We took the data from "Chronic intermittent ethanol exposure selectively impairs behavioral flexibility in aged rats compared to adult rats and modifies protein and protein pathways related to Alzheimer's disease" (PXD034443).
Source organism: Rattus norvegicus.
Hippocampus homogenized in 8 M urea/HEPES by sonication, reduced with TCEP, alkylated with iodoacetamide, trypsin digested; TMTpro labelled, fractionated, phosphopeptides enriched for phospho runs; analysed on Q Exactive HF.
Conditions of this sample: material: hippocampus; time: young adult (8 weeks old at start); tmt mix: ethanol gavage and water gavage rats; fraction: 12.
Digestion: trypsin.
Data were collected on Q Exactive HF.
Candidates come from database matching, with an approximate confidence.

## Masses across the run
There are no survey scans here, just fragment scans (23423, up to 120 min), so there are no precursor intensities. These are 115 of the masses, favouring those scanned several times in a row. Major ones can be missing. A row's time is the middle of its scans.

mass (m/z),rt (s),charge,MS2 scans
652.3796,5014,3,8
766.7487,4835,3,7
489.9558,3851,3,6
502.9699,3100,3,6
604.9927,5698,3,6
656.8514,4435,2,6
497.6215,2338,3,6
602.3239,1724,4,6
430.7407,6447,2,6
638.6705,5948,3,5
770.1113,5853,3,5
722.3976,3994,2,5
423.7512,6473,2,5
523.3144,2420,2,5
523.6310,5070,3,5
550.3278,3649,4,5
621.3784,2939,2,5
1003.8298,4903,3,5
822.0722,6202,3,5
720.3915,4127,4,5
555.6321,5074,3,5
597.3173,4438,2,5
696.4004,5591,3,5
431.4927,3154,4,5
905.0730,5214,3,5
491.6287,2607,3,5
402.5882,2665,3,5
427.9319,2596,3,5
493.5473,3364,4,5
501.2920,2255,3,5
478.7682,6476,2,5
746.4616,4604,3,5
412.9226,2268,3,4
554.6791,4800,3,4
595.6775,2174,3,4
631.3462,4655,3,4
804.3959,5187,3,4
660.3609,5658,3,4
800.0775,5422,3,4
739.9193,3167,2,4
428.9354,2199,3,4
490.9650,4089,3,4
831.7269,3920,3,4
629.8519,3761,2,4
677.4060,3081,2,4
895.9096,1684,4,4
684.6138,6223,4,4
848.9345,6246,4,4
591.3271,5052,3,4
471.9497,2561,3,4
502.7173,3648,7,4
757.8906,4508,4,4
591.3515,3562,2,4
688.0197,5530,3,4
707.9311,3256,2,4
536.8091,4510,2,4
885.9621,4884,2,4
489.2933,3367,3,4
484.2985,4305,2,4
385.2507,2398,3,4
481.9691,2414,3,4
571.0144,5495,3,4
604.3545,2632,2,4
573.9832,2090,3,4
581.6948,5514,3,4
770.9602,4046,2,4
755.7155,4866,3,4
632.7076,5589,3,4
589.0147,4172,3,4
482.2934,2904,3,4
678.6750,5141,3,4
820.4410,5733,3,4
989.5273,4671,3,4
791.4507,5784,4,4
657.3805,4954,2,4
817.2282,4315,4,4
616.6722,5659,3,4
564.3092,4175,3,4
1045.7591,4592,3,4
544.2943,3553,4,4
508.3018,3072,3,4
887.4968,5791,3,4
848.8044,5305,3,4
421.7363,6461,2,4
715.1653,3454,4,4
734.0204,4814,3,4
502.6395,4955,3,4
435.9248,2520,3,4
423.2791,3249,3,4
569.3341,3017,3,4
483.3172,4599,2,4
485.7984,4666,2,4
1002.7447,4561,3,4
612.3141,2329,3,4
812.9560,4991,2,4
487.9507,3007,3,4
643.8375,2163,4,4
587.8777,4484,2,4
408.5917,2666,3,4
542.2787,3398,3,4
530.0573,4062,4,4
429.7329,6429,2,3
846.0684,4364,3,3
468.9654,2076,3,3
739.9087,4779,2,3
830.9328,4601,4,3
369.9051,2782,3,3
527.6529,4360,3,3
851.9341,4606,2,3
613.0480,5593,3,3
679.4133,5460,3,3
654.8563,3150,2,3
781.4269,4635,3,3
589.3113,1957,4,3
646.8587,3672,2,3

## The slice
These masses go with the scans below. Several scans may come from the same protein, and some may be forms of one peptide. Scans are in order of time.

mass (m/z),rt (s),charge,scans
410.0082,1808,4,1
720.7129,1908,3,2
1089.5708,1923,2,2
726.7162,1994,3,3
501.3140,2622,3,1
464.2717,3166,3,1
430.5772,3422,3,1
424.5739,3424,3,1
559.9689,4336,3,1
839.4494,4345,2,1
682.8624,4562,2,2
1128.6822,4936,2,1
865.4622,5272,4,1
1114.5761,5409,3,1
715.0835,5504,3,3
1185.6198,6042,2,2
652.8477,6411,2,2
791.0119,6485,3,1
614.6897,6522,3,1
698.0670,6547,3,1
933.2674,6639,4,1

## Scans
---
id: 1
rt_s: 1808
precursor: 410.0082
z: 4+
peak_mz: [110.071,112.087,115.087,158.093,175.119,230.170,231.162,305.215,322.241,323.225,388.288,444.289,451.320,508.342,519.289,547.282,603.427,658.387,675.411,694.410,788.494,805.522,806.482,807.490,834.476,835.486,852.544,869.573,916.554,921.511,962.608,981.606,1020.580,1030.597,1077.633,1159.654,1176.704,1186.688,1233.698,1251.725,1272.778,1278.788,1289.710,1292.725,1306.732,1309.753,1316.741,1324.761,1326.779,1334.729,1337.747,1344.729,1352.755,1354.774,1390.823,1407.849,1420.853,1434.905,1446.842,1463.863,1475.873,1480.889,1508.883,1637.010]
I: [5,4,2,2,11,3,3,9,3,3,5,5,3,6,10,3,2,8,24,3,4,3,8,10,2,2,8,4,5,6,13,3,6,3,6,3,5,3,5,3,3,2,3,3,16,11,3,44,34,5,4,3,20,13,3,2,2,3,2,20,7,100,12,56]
Likeliest peptide: (tmtpro)-RVDIQNK(tmtpro)R
Confidence: 90%
From: Purine rich element binding protein A (Pura, A0A8I5YBE8)
Peak assignments: 112.087: R-NH3 immonium, 158.093: y1-NH3, 175.119: y1, 231.162: b1^2, 305.215: cleaved tag, 658.387: b3-NH3, 675.411: b3, 788.494: b4, 916.554: b5, 962.608: y5, 1030.597: b6, 1077.633: y6, 1176.704: y7, 1637.010: parent

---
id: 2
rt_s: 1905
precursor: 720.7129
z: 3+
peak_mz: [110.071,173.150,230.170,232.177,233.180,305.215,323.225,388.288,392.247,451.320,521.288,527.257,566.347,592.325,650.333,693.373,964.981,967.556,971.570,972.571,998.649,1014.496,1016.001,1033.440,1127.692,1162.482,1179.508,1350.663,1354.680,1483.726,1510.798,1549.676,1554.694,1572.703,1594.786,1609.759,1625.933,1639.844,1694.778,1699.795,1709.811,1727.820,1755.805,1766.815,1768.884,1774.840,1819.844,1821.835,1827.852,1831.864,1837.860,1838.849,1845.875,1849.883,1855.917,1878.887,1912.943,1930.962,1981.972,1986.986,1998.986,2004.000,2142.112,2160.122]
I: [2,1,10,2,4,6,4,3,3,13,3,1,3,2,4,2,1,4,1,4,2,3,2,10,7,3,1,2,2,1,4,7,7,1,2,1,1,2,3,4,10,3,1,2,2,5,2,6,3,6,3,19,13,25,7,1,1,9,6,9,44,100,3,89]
Likeliest peptide: (tmtpro)-SEEGGD(-h2o)GDEK(tmtpro)DK(tmtpro)
Confidence: 20%
Next best: (tmtpro)-SEEGGDGD(-h2o)EK(tmtpro)DK(tmtpro) (confidence 20%); something else (confidence 60%)
From: Plasma membrane calcium-transporting ATPase 1 (Atp2b1, P11505), if the peptide is right
Peak assignments, taking the likeliest candidate: 305.215: cleaved tag, 392.247: b1, 451.320: y1, 521.288: b2, 566.347: y2, 650.333: b3, 998.649: y3, 1033.440: b8, 1127.692: y4, 1162.482: b9, 1510.798: y9, 1594.786: b10, 1639.844: y10, 1709.811: b11, 1768.884: y11, 2160.122: parent

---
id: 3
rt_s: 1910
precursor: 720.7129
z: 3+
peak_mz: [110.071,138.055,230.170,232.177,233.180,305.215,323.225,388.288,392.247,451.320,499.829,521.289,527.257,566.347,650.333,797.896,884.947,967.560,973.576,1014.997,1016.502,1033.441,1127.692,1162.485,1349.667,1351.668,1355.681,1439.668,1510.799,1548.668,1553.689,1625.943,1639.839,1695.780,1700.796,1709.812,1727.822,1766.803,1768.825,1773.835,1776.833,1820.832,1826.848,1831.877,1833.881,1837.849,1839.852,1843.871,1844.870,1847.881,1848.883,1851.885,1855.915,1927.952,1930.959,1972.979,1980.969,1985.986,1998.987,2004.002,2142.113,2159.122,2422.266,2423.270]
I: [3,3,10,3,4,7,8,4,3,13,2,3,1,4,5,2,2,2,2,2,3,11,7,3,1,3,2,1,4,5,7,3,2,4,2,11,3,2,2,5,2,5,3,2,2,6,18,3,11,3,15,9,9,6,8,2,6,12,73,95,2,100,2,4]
Likeliest peptide: (tmtpro)-SEEGGD(-h2o)GDEK(tmtpro)DK(tmtpro)
Confidence: 20%
Next best: (tmtpro)-SEEGGDGD(-h2o)EK(tmtpro)DK(tmtpro) (confidence 20%); something else (confidence 60%)
From: Plasma membrane calcium-transporting ATPase 1 (Atp2b1, P11505), if the peptide is right
Peak assignments, taking the likeliest candidate: 305.215: cleaved tag, 392.247: b1, 451.320: y1, 499.829: y3^2, 521.289: b2, 566.347: y2, 650.333: b3, 797.896: b10^2, 884.947: y11^2, 1033.441: b8, 1127.692: y4, 1162.485: b9, 1510.799: y9, 1639.839: y10, 1709.812: b11

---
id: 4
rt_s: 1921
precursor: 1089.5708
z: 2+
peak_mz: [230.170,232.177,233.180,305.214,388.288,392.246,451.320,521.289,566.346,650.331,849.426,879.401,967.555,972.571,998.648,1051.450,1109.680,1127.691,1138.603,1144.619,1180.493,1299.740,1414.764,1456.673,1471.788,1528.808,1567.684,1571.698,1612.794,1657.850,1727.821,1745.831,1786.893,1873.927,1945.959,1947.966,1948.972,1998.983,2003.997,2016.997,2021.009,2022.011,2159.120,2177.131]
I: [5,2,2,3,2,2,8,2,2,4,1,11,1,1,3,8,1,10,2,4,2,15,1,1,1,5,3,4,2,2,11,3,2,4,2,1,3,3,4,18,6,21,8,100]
Likeliest peptide: (tmtpro)-SEEGGDGDEK(tmtpro)DK(tmtpro)
Confidence: 99%
From: Plasma membrane calcium-transporting ATPase 1 (Atp2b1, P11505)
Peak assignments: 305.214: cleaved tag, 392.246: b1, 451.320: y1, 521.289: b2, 566.346: y2, 650.331: b3, 879.401: b6, 998.648: y3, 1051.450: b8, 1109.680: y4-H2O, 1127.691: y4, 1180.493: b9, 1299.740: y6, 1414.764: y7, 1471.788: y8, 1528.808: y9, 1612.794: b10, 1657.850: y10, 1727.821: b11, 1786.893: y11

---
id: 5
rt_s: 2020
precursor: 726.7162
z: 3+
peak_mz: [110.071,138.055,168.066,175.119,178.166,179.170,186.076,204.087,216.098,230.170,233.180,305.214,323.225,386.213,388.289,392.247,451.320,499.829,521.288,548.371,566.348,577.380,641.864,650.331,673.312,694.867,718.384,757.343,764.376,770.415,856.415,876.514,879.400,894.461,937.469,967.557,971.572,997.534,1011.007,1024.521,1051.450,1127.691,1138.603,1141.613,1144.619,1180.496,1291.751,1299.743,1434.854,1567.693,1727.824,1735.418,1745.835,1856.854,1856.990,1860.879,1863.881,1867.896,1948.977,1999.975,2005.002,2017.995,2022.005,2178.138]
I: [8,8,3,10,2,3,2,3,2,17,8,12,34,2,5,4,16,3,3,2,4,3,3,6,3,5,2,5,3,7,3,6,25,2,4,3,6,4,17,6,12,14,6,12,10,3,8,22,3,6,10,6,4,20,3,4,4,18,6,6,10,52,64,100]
The same neutral mass as scan 4, in a different charge state, but 2 min later. Recurring here: scan 4's b6, b8, b9, b11, y1, y2, y4 and y6.
Likeliest peptide: (tmtpro)-SEEGGDGDEK(tmtpro)DK(tmtpro)
Confidence: 99%
From: Plasma membrane calcium-transporting ATPase 1 (Atp2b1, P11505)
Peak assignments: 305.214: cleaved tag, 392.247: b1, 451.320: y1, 499.829: y3^2, 521.288: b2, 566.348: y2, 641.864: y6-NH3^2, 650.331: b3, 764.376: b5, 879.400: b6, 1051.450: b8, 1127.691: y4, 1180.496: b9, 1299.743: y6, 1727.824: b11, 2178.138: parent

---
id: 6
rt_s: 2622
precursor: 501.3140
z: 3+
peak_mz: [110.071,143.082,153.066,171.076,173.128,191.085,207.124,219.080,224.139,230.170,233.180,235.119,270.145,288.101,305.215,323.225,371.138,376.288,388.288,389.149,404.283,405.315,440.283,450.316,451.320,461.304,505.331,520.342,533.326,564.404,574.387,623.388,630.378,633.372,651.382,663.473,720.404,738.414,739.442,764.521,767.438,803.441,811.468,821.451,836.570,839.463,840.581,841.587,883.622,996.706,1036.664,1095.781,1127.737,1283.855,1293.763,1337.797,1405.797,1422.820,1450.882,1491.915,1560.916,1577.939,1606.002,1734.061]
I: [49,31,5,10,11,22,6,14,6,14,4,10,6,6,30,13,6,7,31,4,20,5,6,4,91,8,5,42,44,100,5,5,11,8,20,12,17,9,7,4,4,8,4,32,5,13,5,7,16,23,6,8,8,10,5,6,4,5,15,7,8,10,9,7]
Likeliest peptide: K(tmtpro)SMSTVIK(tmtpro)
Confidence: 45%
Next best: K(tmtpro)SMSTVLK(tmtpro) (confidence 45%)
From: Plasma membrane calcium-transporting ATPase 1 (Atp2b1, P11505) (or a close relative)
Peak assignments, taking the likeliest candidate: 305.215: cleaved tag, 405.315: a1, 451.320: y1, 520.342: b2, 564.404: y2, 623.388: a3, 633.372: b3-H2O, 651.382: b3, 663.473: y3, 720.404: b4-H2O, 738.414: b4, 764.521: y4, 811.468: a5, 821.451: b5-H2O, 839.463: b5

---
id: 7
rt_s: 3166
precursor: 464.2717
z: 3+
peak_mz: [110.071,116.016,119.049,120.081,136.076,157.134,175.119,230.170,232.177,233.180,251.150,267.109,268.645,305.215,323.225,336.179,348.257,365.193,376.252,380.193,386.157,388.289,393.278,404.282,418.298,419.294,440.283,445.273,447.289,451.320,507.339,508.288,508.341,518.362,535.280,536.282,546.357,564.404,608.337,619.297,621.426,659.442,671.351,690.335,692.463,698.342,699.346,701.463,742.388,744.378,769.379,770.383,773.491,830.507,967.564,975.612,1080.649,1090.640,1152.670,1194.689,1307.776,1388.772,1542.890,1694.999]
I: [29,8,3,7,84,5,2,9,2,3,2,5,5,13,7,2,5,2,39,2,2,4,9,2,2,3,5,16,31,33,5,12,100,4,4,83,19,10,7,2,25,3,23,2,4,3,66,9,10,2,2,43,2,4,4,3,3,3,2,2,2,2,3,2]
Likeliest peptide: (tmtpro)-AC(cam)YAIGK(tmtpro)
Confidence: 99%
From: V-type proton ATPase subunit B, brain isoform (Atp6v1b2, P62815)
Peak assignments: 136.076: Y immonium, 305.215: cleaved tag, 348.257: a1, 376.252: b1, 451.320: y1, 508.341: y2, 536.282: b2, 621.426: y3, 671.351: a3, 692.463: y4, 699.346: b3, 742.388: a4, 770.383: b4

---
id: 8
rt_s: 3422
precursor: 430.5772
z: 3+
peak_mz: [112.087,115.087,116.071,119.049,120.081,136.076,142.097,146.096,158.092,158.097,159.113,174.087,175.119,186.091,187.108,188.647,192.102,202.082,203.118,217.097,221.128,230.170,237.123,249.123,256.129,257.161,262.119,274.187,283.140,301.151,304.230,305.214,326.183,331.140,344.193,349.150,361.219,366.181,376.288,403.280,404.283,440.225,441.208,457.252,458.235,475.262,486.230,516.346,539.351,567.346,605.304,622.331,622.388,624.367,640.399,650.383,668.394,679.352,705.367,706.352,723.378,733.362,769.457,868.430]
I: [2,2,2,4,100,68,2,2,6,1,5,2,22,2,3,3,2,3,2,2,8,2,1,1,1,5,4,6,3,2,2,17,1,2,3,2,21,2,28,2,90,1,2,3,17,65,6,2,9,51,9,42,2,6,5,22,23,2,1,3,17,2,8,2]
Likeliest peptide: (tmtpro)-VYTFNSVR
Confidence: 99%
From: Plasma membrane calcium-transporting ATPase 1 (Atp2b1, P11505) (or a close relative)
Peak assignments: 112.087: R-NH3 immonium, 120.081: F immonium, 136.076: Y immonium, 158.092: y1-NH3, 159.113: int(SV-CO), 174.087: int(NS-CO), 175.119: y1, 187.108: int(SV), 202.082: int(NS), 221.128: int(TF-CO), 249.123: int(TF), 257.161: y2-NH3, 262.119: int(FN), 274.187: y2, 283.140: int(NSV-H2O), 301.151: int(NSV), 305.214: cleaved tag, 331.140: int(FNS-H2O), 344.193: y3-NH3, 349.150: int(FNS), 361.219: y3, 376.288: a1, 404.283: b1, 457.252: y4-H2O, 458.235: y4-NH3, 475.262: y4, 539.351: a2, 567.346: b2, 605.304: y5-NH3, 622.331: y5, 640.399: a3, 650.383: b3-H2O, 668.394: b3, 705.367: y6-H2O, 706.352: y6-NH3, 723.378: y6, 868.430: y7-H2O

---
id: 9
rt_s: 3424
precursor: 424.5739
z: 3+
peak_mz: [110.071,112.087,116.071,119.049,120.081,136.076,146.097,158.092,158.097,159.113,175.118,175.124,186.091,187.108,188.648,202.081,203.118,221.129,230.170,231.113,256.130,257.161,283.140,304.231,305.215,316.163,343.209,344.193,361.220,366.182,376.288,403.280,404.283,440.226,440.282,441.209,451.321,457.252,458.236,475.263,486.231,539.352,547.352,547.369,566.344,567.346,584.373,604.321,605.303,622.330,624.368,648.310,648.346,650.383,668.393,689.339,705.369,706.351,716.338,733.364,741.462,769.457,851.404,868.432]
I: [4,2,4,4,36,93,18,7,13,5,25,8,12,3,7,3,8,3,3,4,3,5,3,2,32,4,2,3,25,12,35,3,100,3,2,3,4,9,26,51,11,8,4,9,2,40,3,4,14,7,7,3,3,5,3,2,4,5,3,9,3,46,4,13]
Compared with scan 8, the neutral mass is about 18.01 Da lighter. Shared peaks include that scan's b1, b2, y1, y3, y4 and y5. Moved by the same mass: that scan's b3 to 650.383, y6 to 705.369.
Likeliest peptide: (tmtpro)-VYT(-h2o)FNSVR
Confidence: 90%
From: Plasma membrane calcium-transporting ATPase 1 (Atp2b1, P11505) (or a close relative)
Peak assignments: 112.087: R-NH3 immonium, 120.081: F immonium, 136.076: Y immonium, 158.092: y1-NH3, 159.113: int(SV-CO), 175.118: y1, 187.108: int(SV), 202.081: int(NS), 203.118: int(T(-h2o)F-CO), 231.113: int(T(-h2o)F), 257.161: y2-NH3, 305.215: cleaved tag, 343.209: y3-H2O, 344.193: y3-NH3, 361.220: y3, 376.288: a1, 404.283: b1, 457.252: y4-H2O, 458.236: y4-NH3, 475.263: y4, 539.352: a2, 567.346: b2, 604.321: y5-H2O, 605.303: y5-NH3, 622.330: y5, 650.383: b3, 705.369: y6, 851.404: y7-NH3, 868.432: y7

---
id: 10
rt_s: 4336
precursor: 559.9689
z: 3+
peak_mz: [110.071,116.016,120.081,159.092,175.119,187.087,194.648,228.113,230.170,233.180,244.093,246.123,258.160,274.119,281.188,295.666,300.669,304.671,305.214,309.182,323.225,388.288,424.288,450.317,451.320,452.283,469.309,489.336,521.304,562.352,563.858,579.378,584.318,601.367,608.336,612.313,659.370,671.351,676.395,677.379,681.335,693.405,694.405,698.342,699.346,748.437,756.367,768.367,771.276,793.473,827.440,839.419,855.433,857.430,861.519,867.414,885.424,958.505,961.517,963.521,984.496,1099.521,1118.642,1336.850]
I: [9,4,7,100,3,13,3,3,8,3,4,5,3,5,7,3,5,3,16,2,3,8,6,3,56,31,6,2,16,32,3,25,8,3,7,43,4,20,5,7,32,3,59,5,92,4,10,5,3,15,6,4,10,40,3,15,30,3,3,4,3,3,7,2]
Likeliest peptide: (tmtpro)-FC(cam)SWVDQK(tmtpro)
Confidence: 99%
From: Phosphoglycerate mutase (Bpgm, Q7TP58)
Peak assignments: 120.081: F immonium, 159.092: W immonium, 244.093: int(DQ), 246.123: int(SW-CO), 274.119: int(SW), 305.214: cleaved tag, 424.288: a1, 451.320: y1, 452.283: b1, 562.352: y2-NH3, 579.378: y2, 584.318: a2, 612.313: b2, 671.351: a3, 676.395: y3-H2O, 677.379: y3-NH3, 681.335: b3-H2O, 694.405: y3, 699.346: b3, 793.473: y4, 857.430: a4, 867.414: b4-H2O, 885.424: b4, 984.496: b5, 1099.521: b6

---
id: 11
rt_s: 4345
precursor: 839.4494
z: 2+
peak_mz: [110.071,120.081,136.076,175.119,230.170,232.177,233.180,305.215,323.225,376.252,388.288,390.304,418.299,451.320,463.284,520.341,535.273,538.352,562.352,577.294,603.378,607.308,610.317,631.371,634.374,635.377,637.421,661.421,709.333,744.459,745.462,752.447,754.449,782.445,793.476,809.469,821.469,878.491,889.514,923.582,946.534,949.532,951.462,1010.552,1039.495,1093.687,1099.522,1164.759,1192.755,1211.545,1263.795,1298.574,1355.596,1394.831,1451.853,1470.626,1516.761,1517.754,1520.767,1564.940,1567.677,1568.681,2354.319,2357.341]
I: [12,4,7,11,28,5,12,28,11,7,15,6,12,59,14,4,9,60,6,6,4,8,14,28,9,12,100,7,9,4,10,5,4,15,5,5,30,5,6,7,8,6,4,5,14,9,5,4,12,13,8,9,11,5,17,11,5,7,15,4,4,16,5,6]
Same neutral mass as scan 10, at another charge and at about the same time. Recurring here: scan 10's b6, y1 and y4.
Likeliest peptide: (tmtpro)-FC(cam)SWVDQK(tmtpro)
Confidence: 90%
From: Phosphoglycerate mutase (Bpgm, Q7TP58)
Peak assignments: 120.081: F immonium, 305.215: cleaved tag, 451.320: y1, 562.352: y2-NH3, 793.476: y4, 1099.522: b6

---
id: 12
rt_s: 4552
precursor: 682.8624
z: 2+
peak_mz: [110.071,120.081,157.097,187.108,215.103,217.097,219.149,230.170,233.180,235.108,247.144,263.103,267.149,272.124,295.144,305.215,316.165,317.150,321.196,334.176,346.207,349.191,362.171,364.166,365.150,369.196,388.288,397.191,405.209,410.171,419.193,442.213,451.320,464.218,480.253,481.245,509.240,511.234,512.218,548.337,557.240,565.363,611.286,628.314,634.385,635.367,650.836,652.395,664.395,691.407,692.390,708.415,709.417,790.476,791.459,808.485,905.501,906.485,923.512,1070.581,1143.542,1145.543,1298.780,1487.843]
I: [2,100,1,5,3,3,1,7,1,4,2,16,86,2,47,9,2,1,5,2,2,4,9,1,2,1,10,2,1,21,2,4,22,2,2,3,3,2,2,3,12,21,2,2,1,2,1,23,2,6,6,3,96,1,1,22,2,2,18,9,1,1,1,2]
Likeliest peptide: FFFDVGSNK(tmtpro)
Confidence: 99%
From: Purine rich element binding protein A (Pura, A0A8I5YBE8)
Peak assignments: 120.081: F immonium, 157.097: int(VG), 187.108: int(DV-CO), 215.103: int(DV), 235.108: int(FD-CO), 263.103: int(FD), 267.149: a2, 272.124: int(DVG), 295.144: b2, 305.215: cleaved tag, 346.207: y4-H2O^2, 362.171: int(FDV), 410.171: int(FFD), 419.193: int(FDVG), 442.213: b3, 451.320: y1, 509.240: int(FFDV), 548.337: y2-NH3, 557.240: b4, 565.363: y2, 634.385: y3-H2O, 635.367: y3-NH3, 652.395: y3, 691.407: y4-H2O, 692.390: y4-NH3, 709.417: y4, 790.476: y5-H2O, 791.459: y5-NH3, 808.485: y5, 905.501: y6-H2O, 906.485: y6-NH3, 923.512: y6, 1070.581: y7

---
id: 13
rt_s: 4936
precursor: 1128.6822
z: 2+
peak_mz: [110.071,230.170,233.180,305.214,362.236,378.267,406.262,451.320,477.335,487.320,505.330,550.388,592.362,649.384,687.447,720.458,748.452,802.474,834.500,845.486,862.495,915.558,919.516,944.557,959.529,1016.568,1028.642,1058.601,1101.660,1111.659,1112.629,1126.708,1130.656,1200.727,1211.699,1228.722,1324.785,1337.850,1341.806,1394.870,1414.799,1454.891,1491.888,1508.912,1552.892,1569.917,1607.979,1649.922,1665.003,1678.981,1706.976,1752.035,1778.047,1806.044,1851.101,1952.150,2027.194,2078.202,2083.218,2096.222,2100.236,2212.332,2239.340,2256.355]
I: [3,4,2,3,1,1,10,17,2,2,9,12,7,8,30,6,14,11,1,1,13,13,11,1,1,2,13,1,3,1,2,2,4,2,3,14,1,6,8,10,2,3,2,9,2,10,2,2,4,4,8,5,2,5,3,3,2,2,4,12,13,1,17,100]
Likeliest peptide: (tmtpro)-TVSGVNGPLVILDHVK(tmtpro)
Confidence: 99%
From: V-type proton ATPase subunit B, brain isoform (Atp6v1b2, P62815)
Peak assignments: 110.071: H immonium, 305.214: cleaved tag, 378.267: a1, 406.262: b1, 451.320: y1, 477.335: a2, 487.320: b2-H2O, 505.330: b2, 550.388: y2, 592.362: b3, 649.384: b4, 687.447: y3, 720.458: a5, 748.452: b5, 802.474: y4, 834.500: a6, 845.486: b14-NH3^2, 862.495: b6, 915.558: y5, 919.516: b7, 1016.568: b8, 1028.642: y6, 1112.629: b9-NH3, 1200.727: a10, 1211.699: b10-NH3, 1228.722: b10, 1324.785: b11-NH3, 1337.850: y9, 1341.806: b11, 1394.870: y10, 1454.891: b12, 1491.888: y11-NH3, 1508.912: y11, 1552.892: b13-NH3, 1569.917: b13, 1607.979: y12, 1665.003: y13, 1678.981: a14, 1706.976: b14, 1752.035: y14, 1778.047: a15, 1806.044: b15, 1851.101: y15, 2256.355: parent

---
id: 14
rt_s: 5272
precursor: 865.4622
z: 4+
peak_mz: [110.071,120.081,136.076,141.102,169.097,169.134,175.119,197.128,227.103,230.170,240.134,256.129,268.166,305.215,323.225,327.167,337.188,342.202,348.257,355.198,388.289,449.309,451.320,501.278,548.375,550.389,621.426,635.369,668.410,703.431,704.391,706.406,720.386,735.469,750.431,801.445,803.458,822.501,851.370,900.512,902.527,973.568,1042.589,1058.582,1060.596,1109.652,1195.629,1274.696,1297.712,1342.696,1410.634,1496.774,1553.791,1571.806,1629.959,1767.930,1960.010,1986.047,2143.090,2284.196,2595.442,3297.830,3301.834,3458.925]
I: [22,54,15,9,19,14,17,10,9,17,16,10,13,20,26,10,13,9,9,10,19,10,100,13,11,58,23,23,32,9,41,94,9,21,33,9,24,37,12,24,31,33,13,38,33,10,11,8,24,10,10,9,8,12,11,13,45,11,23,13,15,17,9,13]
Likeliest peptide: no peptide assigned

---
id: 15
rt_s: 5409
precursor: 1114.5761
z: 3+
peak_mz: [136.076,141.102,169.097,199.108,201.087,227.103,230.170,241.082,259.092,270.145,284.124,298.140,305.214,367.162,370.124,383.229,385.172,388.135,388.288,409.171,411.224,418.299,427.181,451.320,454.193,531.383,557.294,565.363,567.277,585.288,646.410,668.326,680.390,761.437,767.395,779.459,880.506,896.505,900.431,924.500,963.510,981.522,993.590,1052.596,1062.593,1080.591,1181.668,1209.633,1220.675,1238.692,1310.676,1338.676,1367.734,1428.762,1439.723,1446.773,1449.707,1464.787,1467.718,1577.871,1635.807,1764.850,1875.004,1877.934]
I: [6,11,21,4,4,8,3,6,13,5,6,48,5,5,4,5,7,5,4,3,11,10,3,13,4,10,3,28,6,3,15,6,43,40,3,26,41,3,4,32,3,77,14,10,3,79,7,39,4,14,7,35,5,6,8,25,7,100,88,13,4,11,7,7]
Likeliest peptide: (tmtpro)-LIDDYGVEEEPAELPEGTSLTVDNK(tmtpro)
Confidence: 99%
From: Purine rich element binding protein A (Pura, A0A8I5YBE8)
Peak assignments: 136.076: Y immonium, 141.102: int(PA-CO), 169.097: int(PA), 199.108: int(EP-CO), 201.087: int(AE), 227.103: int(EP), 241.082: int(EE-H2O), 259.092: int(EE), 284.124: int(PEG), 298.140: int(EPA), 305.214: cleaved tag, 370.124: int(EEE-H2O), 385.172: int(PEGT), 388.135: int(EEE), 411.224: int(PAEL), 418.299: b1, 427.181: int(EEPA), 451.320: y1, 531.383: b2, 565.363: y2, 585.288: int(PEGTSL), 646.410: b3, 680.390: y3, 761.437: b4, 779.459: y4, 880.506: y5, 896.505: a5, 924.500: b5, 963.510: b6-H2O, 981.522: b6, 993.590: y6, 1052.596: a7, 1080.591: b7, 1181.668: y8, 1209.633: b8, 1220.675: y9-H2O, 1238.692: y9, 1310.676: a9, 1338.676: b9, 1367.734: y10, 1439.723: a10, 1446.773: y11-H2O, 1449.707: b10-H2O, 1464.787: y11, 1467.718: b10, 1577.871: y12, 1635.807: b12, 1764.850: b13, 1875.004: y15, 1877.934: b14

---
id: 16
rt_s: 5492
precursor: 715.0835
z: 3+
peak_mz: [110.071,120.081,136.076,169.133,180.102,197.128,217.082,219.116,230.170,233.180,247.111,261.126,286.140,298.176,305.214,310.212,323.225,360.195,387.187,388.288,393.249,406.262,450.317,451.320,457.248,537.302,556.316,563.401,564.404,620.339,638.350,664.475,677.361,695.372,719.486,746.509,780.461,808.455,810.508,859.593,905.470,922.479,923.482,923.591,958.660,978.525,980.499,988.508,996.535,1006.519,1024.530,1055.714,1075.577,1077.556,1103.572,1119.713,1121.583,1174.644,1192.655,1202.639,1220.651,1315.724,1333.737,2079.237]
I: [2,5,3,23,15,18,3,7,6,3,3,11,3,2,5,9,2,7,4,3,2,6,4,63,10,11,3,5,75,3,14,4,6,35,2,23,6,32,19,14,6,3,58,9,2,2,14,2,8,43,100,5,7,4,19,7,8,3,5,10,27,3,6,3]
Likeliest peptide: (tmtpro)-TMTGLDTPVLM(ox)VIK(tmtpro)
Confidence: 99%
From: Oxidation resistance protein 1 (Oxr1, Q4V8B0)
Peak assignments: 169.133: int(PV-CO), 197.128: int(PV), 217.082: int(DT), 219.116: int(M(ox)V-CO), 247.111: int(M(ox)V), 261.126: int(LM(ox)), 286.140: int(GLD), 298.176: int(TPV), 305.214: cleaved tag, 310.212: int(PVL), 360.195: int(VLM(ox)), 387.187: int(TGLD), 406.262: b1, 451.320: y1, 457.248: int(PVLM(ox)), 537.302: b2, 556.316: int(PVLM(ox)V), 564.404: y2, 620.339: b3-H2O, 638.350: b3, 677.361: b4-H2O, 695.372: b4, 746.509: y4-CH4SO, 780.461: a5, 808.455: b5, 810.508: y4, 859.593: y5-CH4SO, 905.470: b6-H2O, 923.482: b6, 923.591: y5, 958.660: y6-CH4SO, 996.535: a7, 1006.519: b7-H2O, 1024.530: b7, 1055.714: y7-CH4SO, 1103.572: b8-H2O, 1119.713: y7, 1121.583: b8, 1192.655: a9, 1202.639: b9-H2O, 1220.651: b9, 1315.724: b10-H2O, 1333.737: b10

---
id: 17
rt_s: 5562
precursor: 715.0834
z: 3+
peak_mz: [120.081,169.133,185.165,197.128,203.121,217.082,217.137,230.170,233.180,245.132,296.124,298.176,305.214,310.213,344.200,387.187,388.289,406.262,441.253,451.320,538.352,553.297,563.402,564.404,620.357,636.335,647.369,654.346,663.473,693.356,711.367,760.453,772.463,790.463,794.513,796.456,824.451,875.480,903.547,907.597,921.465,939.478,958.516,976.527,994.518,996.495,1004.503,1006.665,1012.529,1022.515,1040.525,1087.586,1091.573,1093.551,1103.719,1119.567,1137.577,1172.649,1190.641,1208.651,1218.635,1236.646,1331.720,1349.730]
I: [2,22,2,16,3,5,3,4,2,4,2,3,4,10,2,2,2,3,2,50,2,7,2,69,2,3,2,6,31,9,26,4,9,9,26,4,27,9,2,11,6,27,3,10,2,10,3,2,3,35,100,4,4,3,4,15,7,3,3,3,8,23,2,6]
Same precursor as scan 16. A modification may sit on another residue here, which would move the fragments between the two sites. The peaks in common include that scan's b1, y1 and y2.
Likeliest peptide: (tmtpro)-TM(ox)TGLDTPVLMVIK(tmtpro)
Confidence: 99%
From: Oxidation resistance protein 1 (Oxr1, Q4V8B0)
Peak assignments: 169.133: int(PV-CO), 197.128: int(PV), 217.082: int(DT), 217.137: int(LM-CO), 245.132: int(LM), 298.176: int(TPV), 305.214: cleaved tag, 310.213: int(PVL), 344.200: int(VLM), 387.187: int(TGLD), 406.262: b1, 441.253: int(PVLM), 451.320: y1, 553.297: b2, 564.404: y2, 636.335: b3-H2O, 647.369: b4-CH4SO, 654.346: b3, 663.473: y3, 693.356: b4-H2O, 711.367: b4, 760.453: b5-CH4SO, 794.513: y4, 796.456: a5, 824.451: b5, 875.480: b6-CH4SO, 907.597: y5, 921.465: b6-H2O, 939.478: b6, 976.527: b7-CH4SO, 1006.665: y6, 1012.529: a7, 1022.515: b7-H2O, 1040.525: b7, 1103.719: y7, 1119.567: b8-H2O, 1137.577: b8, 1172.649: b9-CH4SO, 1208.651: a9, 1218.635: b9-H2O, 1236.646: b9, 1331.720: b10-H2O, 1349.730: b10

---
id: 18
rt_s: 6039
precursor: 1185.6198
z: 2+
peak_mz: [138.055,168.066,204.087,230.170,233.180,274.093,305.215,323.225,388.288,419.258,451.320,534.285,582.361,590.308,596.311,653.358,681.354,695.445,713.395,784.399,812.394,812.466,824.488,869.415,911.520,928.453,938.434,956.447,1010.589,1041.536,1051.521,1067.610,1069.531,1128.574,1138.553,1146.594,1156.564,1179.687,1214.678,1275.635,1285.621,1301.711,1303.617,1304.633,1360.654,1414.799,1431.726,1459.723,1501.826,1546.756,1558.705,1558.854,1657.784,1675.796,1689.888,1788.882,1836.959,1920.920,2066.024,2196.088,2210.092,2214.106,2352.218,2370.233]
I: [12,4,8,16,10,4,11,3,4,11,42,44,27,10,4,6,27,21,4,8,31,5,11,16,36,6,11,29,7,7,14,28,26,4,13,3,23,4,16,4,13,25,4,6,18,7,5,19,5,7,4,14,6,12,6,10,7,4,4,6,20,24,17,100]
Likeliest peptide: (tmtpro)-NDFMGSLSFGVSELMK(tmtpro)
Confidence: 99%
From: Protein kinase C alpha type (Prkca, P05696)
Peak assignments: 305.215: cleaved tag, 419.258: b1, 451.320: y1, 534.285: b2, 582.361: y2, 653.358: a3, 681.354: b3, 695.445: y3, 784.399: a4, 812.394: b4, 824.488: y4, 869.415: b5, 911.520: y5, 928.453: a6, 938.434: b6-H2O, 956.447: b6, 1010.589: y6, 1041.536: a7, 1051.521: b7-H2O, 1067.610: y7, 1069.531: b7, 1128.574: a8, 1138.553: b8-H2O, 1156.564: b8, 1214.678: y8, 1285.621: b9-H2O, 1301.711: y9, 1360.654: b10, 1414.799: y10, 1431.726: a11, 1459.723: b11, 1501.826: y11, 1546.756: b12, 1558.854: y12, 1657.784: b13-H2O, 1675.796: b13, 1689.888: y13, 1788.882: b14, 1836.959: y14, 2370.233: parent

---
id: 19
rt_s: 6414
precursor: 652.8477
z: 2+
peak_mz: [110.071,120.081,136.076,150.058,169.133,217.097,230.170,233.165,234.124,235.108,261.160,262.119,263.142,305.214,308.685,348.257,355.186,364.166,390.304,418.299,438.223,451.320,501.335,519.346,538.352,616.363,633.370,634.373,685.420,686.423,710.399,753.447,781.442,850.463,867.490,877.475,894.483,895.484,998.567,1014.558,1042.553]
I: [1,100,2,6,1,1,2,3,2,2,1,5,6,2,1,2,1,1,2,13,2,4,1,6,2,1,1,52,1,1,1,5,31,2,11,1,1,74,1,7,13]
Likeliest peptide: (tmtpro)-LTDFNFLM
Confidence: 99%
From: Protein kinase C alpha type (Prkca, P05696) (or a close relative)
Peak assignments: 120.081: F immonium, 150.058: y1, 233.165: int(FL-CO), 234.124: int(FN-CO), 261.160: int(FL), 262.119: int(FN), 263.142: y2, 305.214: cleaved tag, 390.304: a1, 418.299: b1, 501.335: b2-H2O, 519.346: b2, 616.363: b3-H2O, 634.373: b3, 753.447: a4, 781.442: b4, 867.490: a5, 877.475: b5-H2O, 895.484: b5, 1014.558: a6, 1042.553: b6

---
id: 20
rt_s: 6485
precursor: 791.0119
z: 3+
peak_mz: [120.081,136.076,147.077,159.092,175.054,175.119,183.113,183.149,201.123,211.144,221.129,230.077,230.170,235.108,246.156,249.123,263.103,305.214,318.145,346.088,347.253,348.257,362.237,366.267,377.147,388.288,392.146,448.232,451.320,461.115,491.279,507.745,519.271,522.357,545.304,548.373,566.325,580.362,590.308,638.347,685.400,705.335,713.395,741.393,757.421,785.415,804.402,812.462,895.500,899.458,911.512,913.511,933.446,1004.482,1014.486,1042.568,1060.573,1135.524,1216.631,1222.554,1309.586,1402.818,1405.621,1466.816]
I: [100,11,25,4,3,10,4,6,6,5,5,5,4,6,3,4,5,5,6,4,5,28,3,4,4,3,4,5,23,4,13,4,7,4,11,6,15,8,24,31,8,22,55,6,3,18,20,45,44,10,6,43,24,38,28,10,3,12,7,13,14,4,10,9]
Likeliest peptide: (tmtpro)-ADFFNDFEDLFDDDDVQ
Confidence: 90%
From: COP9 signalosome complex subunit 9 (Cops9, F7F834)
Peak assignments: 120.081: F immonium, 147.077: y1, 305.214: cleaved tag, 346.088: int(DDD), 348.257: a1, 377.147: int(FND), 392.146: int(DFE), 461.115: int(DDDD), 491.279: b2, 638.347: b3, 757.421: a4, 785.415: b4, 899.458: b5, 1014.486: b6, 1405.621: b9

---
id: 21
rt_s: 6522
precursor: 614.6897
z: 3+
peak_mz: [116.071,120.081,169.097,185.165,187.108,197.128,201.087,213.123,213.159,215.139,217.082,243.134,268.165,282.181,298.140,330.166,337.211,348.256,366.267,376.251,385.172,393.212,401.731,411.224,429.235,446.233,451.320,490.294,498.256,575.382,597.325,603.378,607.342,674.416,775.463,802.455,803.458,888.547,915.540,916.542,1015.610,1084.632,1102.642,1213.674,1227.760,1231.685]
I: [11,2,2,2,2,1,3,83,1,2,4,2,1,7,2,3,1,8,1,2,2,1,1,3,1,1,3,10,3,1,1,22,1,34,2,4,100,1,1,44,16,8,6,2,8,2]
Likeliest peptide: (tmtpro)-ANLAELVSELVSVPP
Confidence: 99%
From: Solute carrier family 41 member 3 (Slc41a3, Q3SWT5)
Peak assignments: 116.071: y1, 169.097: int(VS-H2O), 185.165: int(LV-CO), 187.108: int(VS), 197.128: int(VP), 201.087: int(AE), 213.123: y2, 213.159: int(LV), 215.139: int(EL-CO), 217.082: int(SE), 243.134: int(EL), 330.166: int(SEL), 348.256: a1, 376.251: b1, 429.235: int(ELVS), 490.294: b2, 575.382: a3, 603.378: b3, 674.416: b4, 775.463: a5, 803.458: b5, 888.547: a6, 916.542: b6, 1015.610: b7, 1084.632: b8-H2O, 1102.642: b8, 1213.674: b9-H2O, 1231.685: b9

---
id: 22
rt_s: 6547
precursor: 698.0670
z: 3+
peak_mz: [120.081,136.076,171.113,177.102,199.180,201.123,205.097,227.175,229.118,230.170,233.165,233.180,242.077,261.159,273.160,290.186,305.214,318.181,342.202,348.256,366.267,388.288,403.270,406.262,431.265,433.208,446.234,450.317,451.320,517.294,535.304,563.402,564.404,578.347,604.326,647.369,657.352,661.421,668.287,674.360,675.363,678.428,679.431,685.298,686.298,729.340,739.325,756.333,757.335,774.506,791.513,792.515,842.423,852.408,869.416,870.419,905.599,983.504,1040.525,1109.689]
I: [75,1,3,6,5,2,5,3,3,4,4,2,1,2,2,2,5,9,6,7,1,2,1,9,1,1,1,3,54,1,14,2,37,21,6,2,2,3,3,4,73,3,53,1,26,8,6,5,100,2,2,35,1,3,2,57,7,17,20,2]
Likeliest peptide: (tmtpro)-TEC(triox)ALLGFILDLK(tmtpro)
Confidence: 45%
Next best: (tmtpro)-TEC(triox)ALLGFLLDLK(tmtpro) (confidence 45%)
From: Plasma membrane calcium-transporting ATPase 1 (Atp2b1, P11505) (or a close relative)
Peak assignments, taking the likeliest candidate: 120.081: F immonium, 171.113: int(LG), 177.102: int(GF-CO), 199.180: int(LL-CO), 201.123: int(LD-CO), 205.097: int(GF), 227.175: int(LL), 229.118: int(LD), 233.165: int(FI-CO), 261.159: int(FI), 305.214: cleaved tag, 318.181: int(LGF), 342.202: int(ILD), 406.262: b1, 431.265: int(LLGF), 451.320: y1, 517.294: b2-H2O, 535.304: b2, 564.404: y2, 661.421: y3-H2O, 668.287: b3-H2O, 679.431: y3, 686.298: b3, 729.340: a4, 739.325: b4-H2O, 757.335: b4, 774.506: y4-H2O, 792.515: y4, 842.423: a5, 852.408: b5-H2O, 870.419: b5, 905.599: y5, 983.504: b6, 1040.525: b7, 1109.689: y7

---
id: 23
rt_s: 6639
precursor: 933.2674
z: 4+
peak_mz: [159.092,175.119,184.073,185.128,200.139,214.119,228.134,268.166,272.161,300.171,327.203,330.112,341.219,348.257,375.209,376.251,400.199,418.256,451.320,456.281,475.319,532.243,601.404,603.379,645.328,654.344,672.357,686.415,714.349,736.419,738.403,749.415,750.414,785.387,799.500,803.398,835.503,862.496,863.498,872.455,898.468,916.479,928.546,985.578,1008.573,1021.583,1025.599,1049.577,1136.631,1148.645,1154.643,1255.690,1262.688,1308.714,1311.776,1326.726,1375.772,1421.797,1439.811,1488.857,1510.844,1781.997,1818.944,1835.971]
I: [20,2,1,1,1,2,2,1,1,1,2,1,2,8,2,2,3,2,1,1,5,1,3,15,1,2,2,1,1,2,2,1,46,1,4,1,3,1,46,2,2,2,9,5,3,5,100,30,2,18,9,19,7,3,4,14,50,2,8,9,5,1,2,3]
Likeliest peptide: (tmtpro)-AVQM(ox)LWVNLIMDTLASLALATEPPTESLLLR
Confidence: 99%
From: Plasma membrane calcium-transporting ATPase 1 (Atp2b1, P11505)
Peak assignments: 159.092: W immonium, 175.119: y1, 185.128: int(LA), 200.139: int(VQ-CO), 214.119: int(VN), 228.134: int(VQ), 272.161: int(LAS), 300.171: int(LW), 327.203: int(VNL), 341.219: int(NLI), 348.257: a1, 376.251: b1, 400.199: int(WVN), 475.319: b2, 601.404: y5, 603.379: b3, 686.415: b4-CH4SO, 750.414: b4, 799.500: b5-CH4SO, 835.503: a5, 863.498: b5, 928.546: y8, 985.578: b6-CH4SO, 1008.573: y9-NH3, 1021.583: a6, 1025.599: y9, 1049.577: b6, 1136.631: y10-H2O, 1148.645: b7, 1154.643: y10, 1255.690: y11, 1262.688: b8, 1308.714: y12-H2O, 1311.776: b9-CH4SO, 1326.726: y12, 1375.772: b9, 1421.797: y13-H2O, 1439.811: y13, 1488.857: b10, 1510.844: y14, 1781.997: y17, 1818.944: b13-NH3, 1835.971: b13

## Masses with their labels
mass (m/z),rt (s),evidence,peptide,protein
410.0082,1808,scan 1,(tmtpro)-RVDIQNK(tmtpro)R,Pura
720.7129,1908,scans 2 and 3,(tmtpro)-SEEGGD(-h2o)GDEK(tmtpro)DK(tmtpro) (only a guess),"Atp2b1, if the peptide is right"
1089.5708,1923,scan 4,(tmtpro)-SEEGGDGDEK(tmtpro)DK(tmtpro),Atp2b1
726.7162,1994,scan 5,(tmtpro)-SEEGGDGDEK(tmtpro)DK(tmtpro),Atp2b1
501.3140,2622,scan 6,K(tmtpro)SMSTVIK(tmtpro) (I or L uncertain),Atp2b1 (or a close relative)
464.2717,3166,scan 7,(tmtpro)-AC(cam)YAIGK(tmtpro),Atp6v1b2
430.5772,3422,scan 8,(tmtpro)-VYTFNSVR,Atp2b1 (or a close relative)
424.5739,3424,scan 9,(tmtpro)-VYT(-h2o)FNSVR,Atp2b1 (or a close relative)
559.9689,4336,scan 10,(tmtpro)-FC(cam)SWVDQK(tmtpro),Bpgm
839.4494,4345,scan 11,(tmtpro)-FC(cam)SWVDQK(tmtpro),Bpgm
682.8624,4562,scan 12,FFFDVGSNK(tmtpro),Pura
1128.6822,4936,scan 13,(tmtpro)-TVSGVNGPLVILDHVK(tmtpro),Atp6v1b2
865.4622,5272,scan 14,unknown,-
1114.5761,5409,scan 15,(tmtpro)-LIDDYGVEEEPAELPEGTSLTVDNK(tmtpro),Pura
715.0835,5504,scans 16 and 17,(tmtpro)-TM(ox)TGLDTPVLMVIK(tmtpro),Oxr1
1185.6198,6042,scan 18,(tmtpro)-NDFMGSLSFGVSELMK(tmtpro),Prkca
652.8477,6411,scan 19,(tmtpro)-LTDFNFLM,Prkca (or a close relative)
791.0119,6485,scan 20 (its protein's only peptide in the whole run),(tmtpro)-ADFFNDFEDLFDDDDVQ,Cops9 (rests on one peptide)
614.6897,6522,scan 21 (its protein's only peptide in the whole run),(tmtpro)-ANLAELVSELVSVPP,Slc41a3 (rests on one peptide)
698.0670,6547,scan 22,(tmtpro)-TEC(triox)ALLGFILDLK(tmtpro) (I or L uncertain),Atp2b1 (or a close relative)
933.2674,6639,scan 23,(tmtpro)-AVQM(ox)LWVNLIMDTLASLALATEPPTESLLLR,Atp2b1

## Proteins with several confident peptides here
- Scans 1, 12 and 15: 3 peptides of Purine rich element binding protein A (Pura, A0A8I5YBE8). These scans cover residues 64-71, 204-228 and 230-238 of its 321 residues.
- Scans 4, 5, 6, 8, 9, 22 and 23: 5 peptides of Plasma membrane calcium-transporting ATPase 1 (Atp2b1, P11505). These scans cover residues 338-349, 545-557, 575-590 and 884-914 of its 1220 residues. 3 of the peptides could also come from a close relative. Scans 2 and 3 may belong here too.
- Scans 7 and 13: 2 peptides of V-type proton ATPase subunit B, brain isoform (Atp6v1b2, P62815). These scans cover residues 49-64 and 424-430 of its 511 residues.
- Scans 18 and 19: 2 peptides of Protein kinase C alpha type (Prkca, P05696). These scans cover residues 253-268 and 336-343 of its 672 residues. 1 of the peptides could also come from a close relative.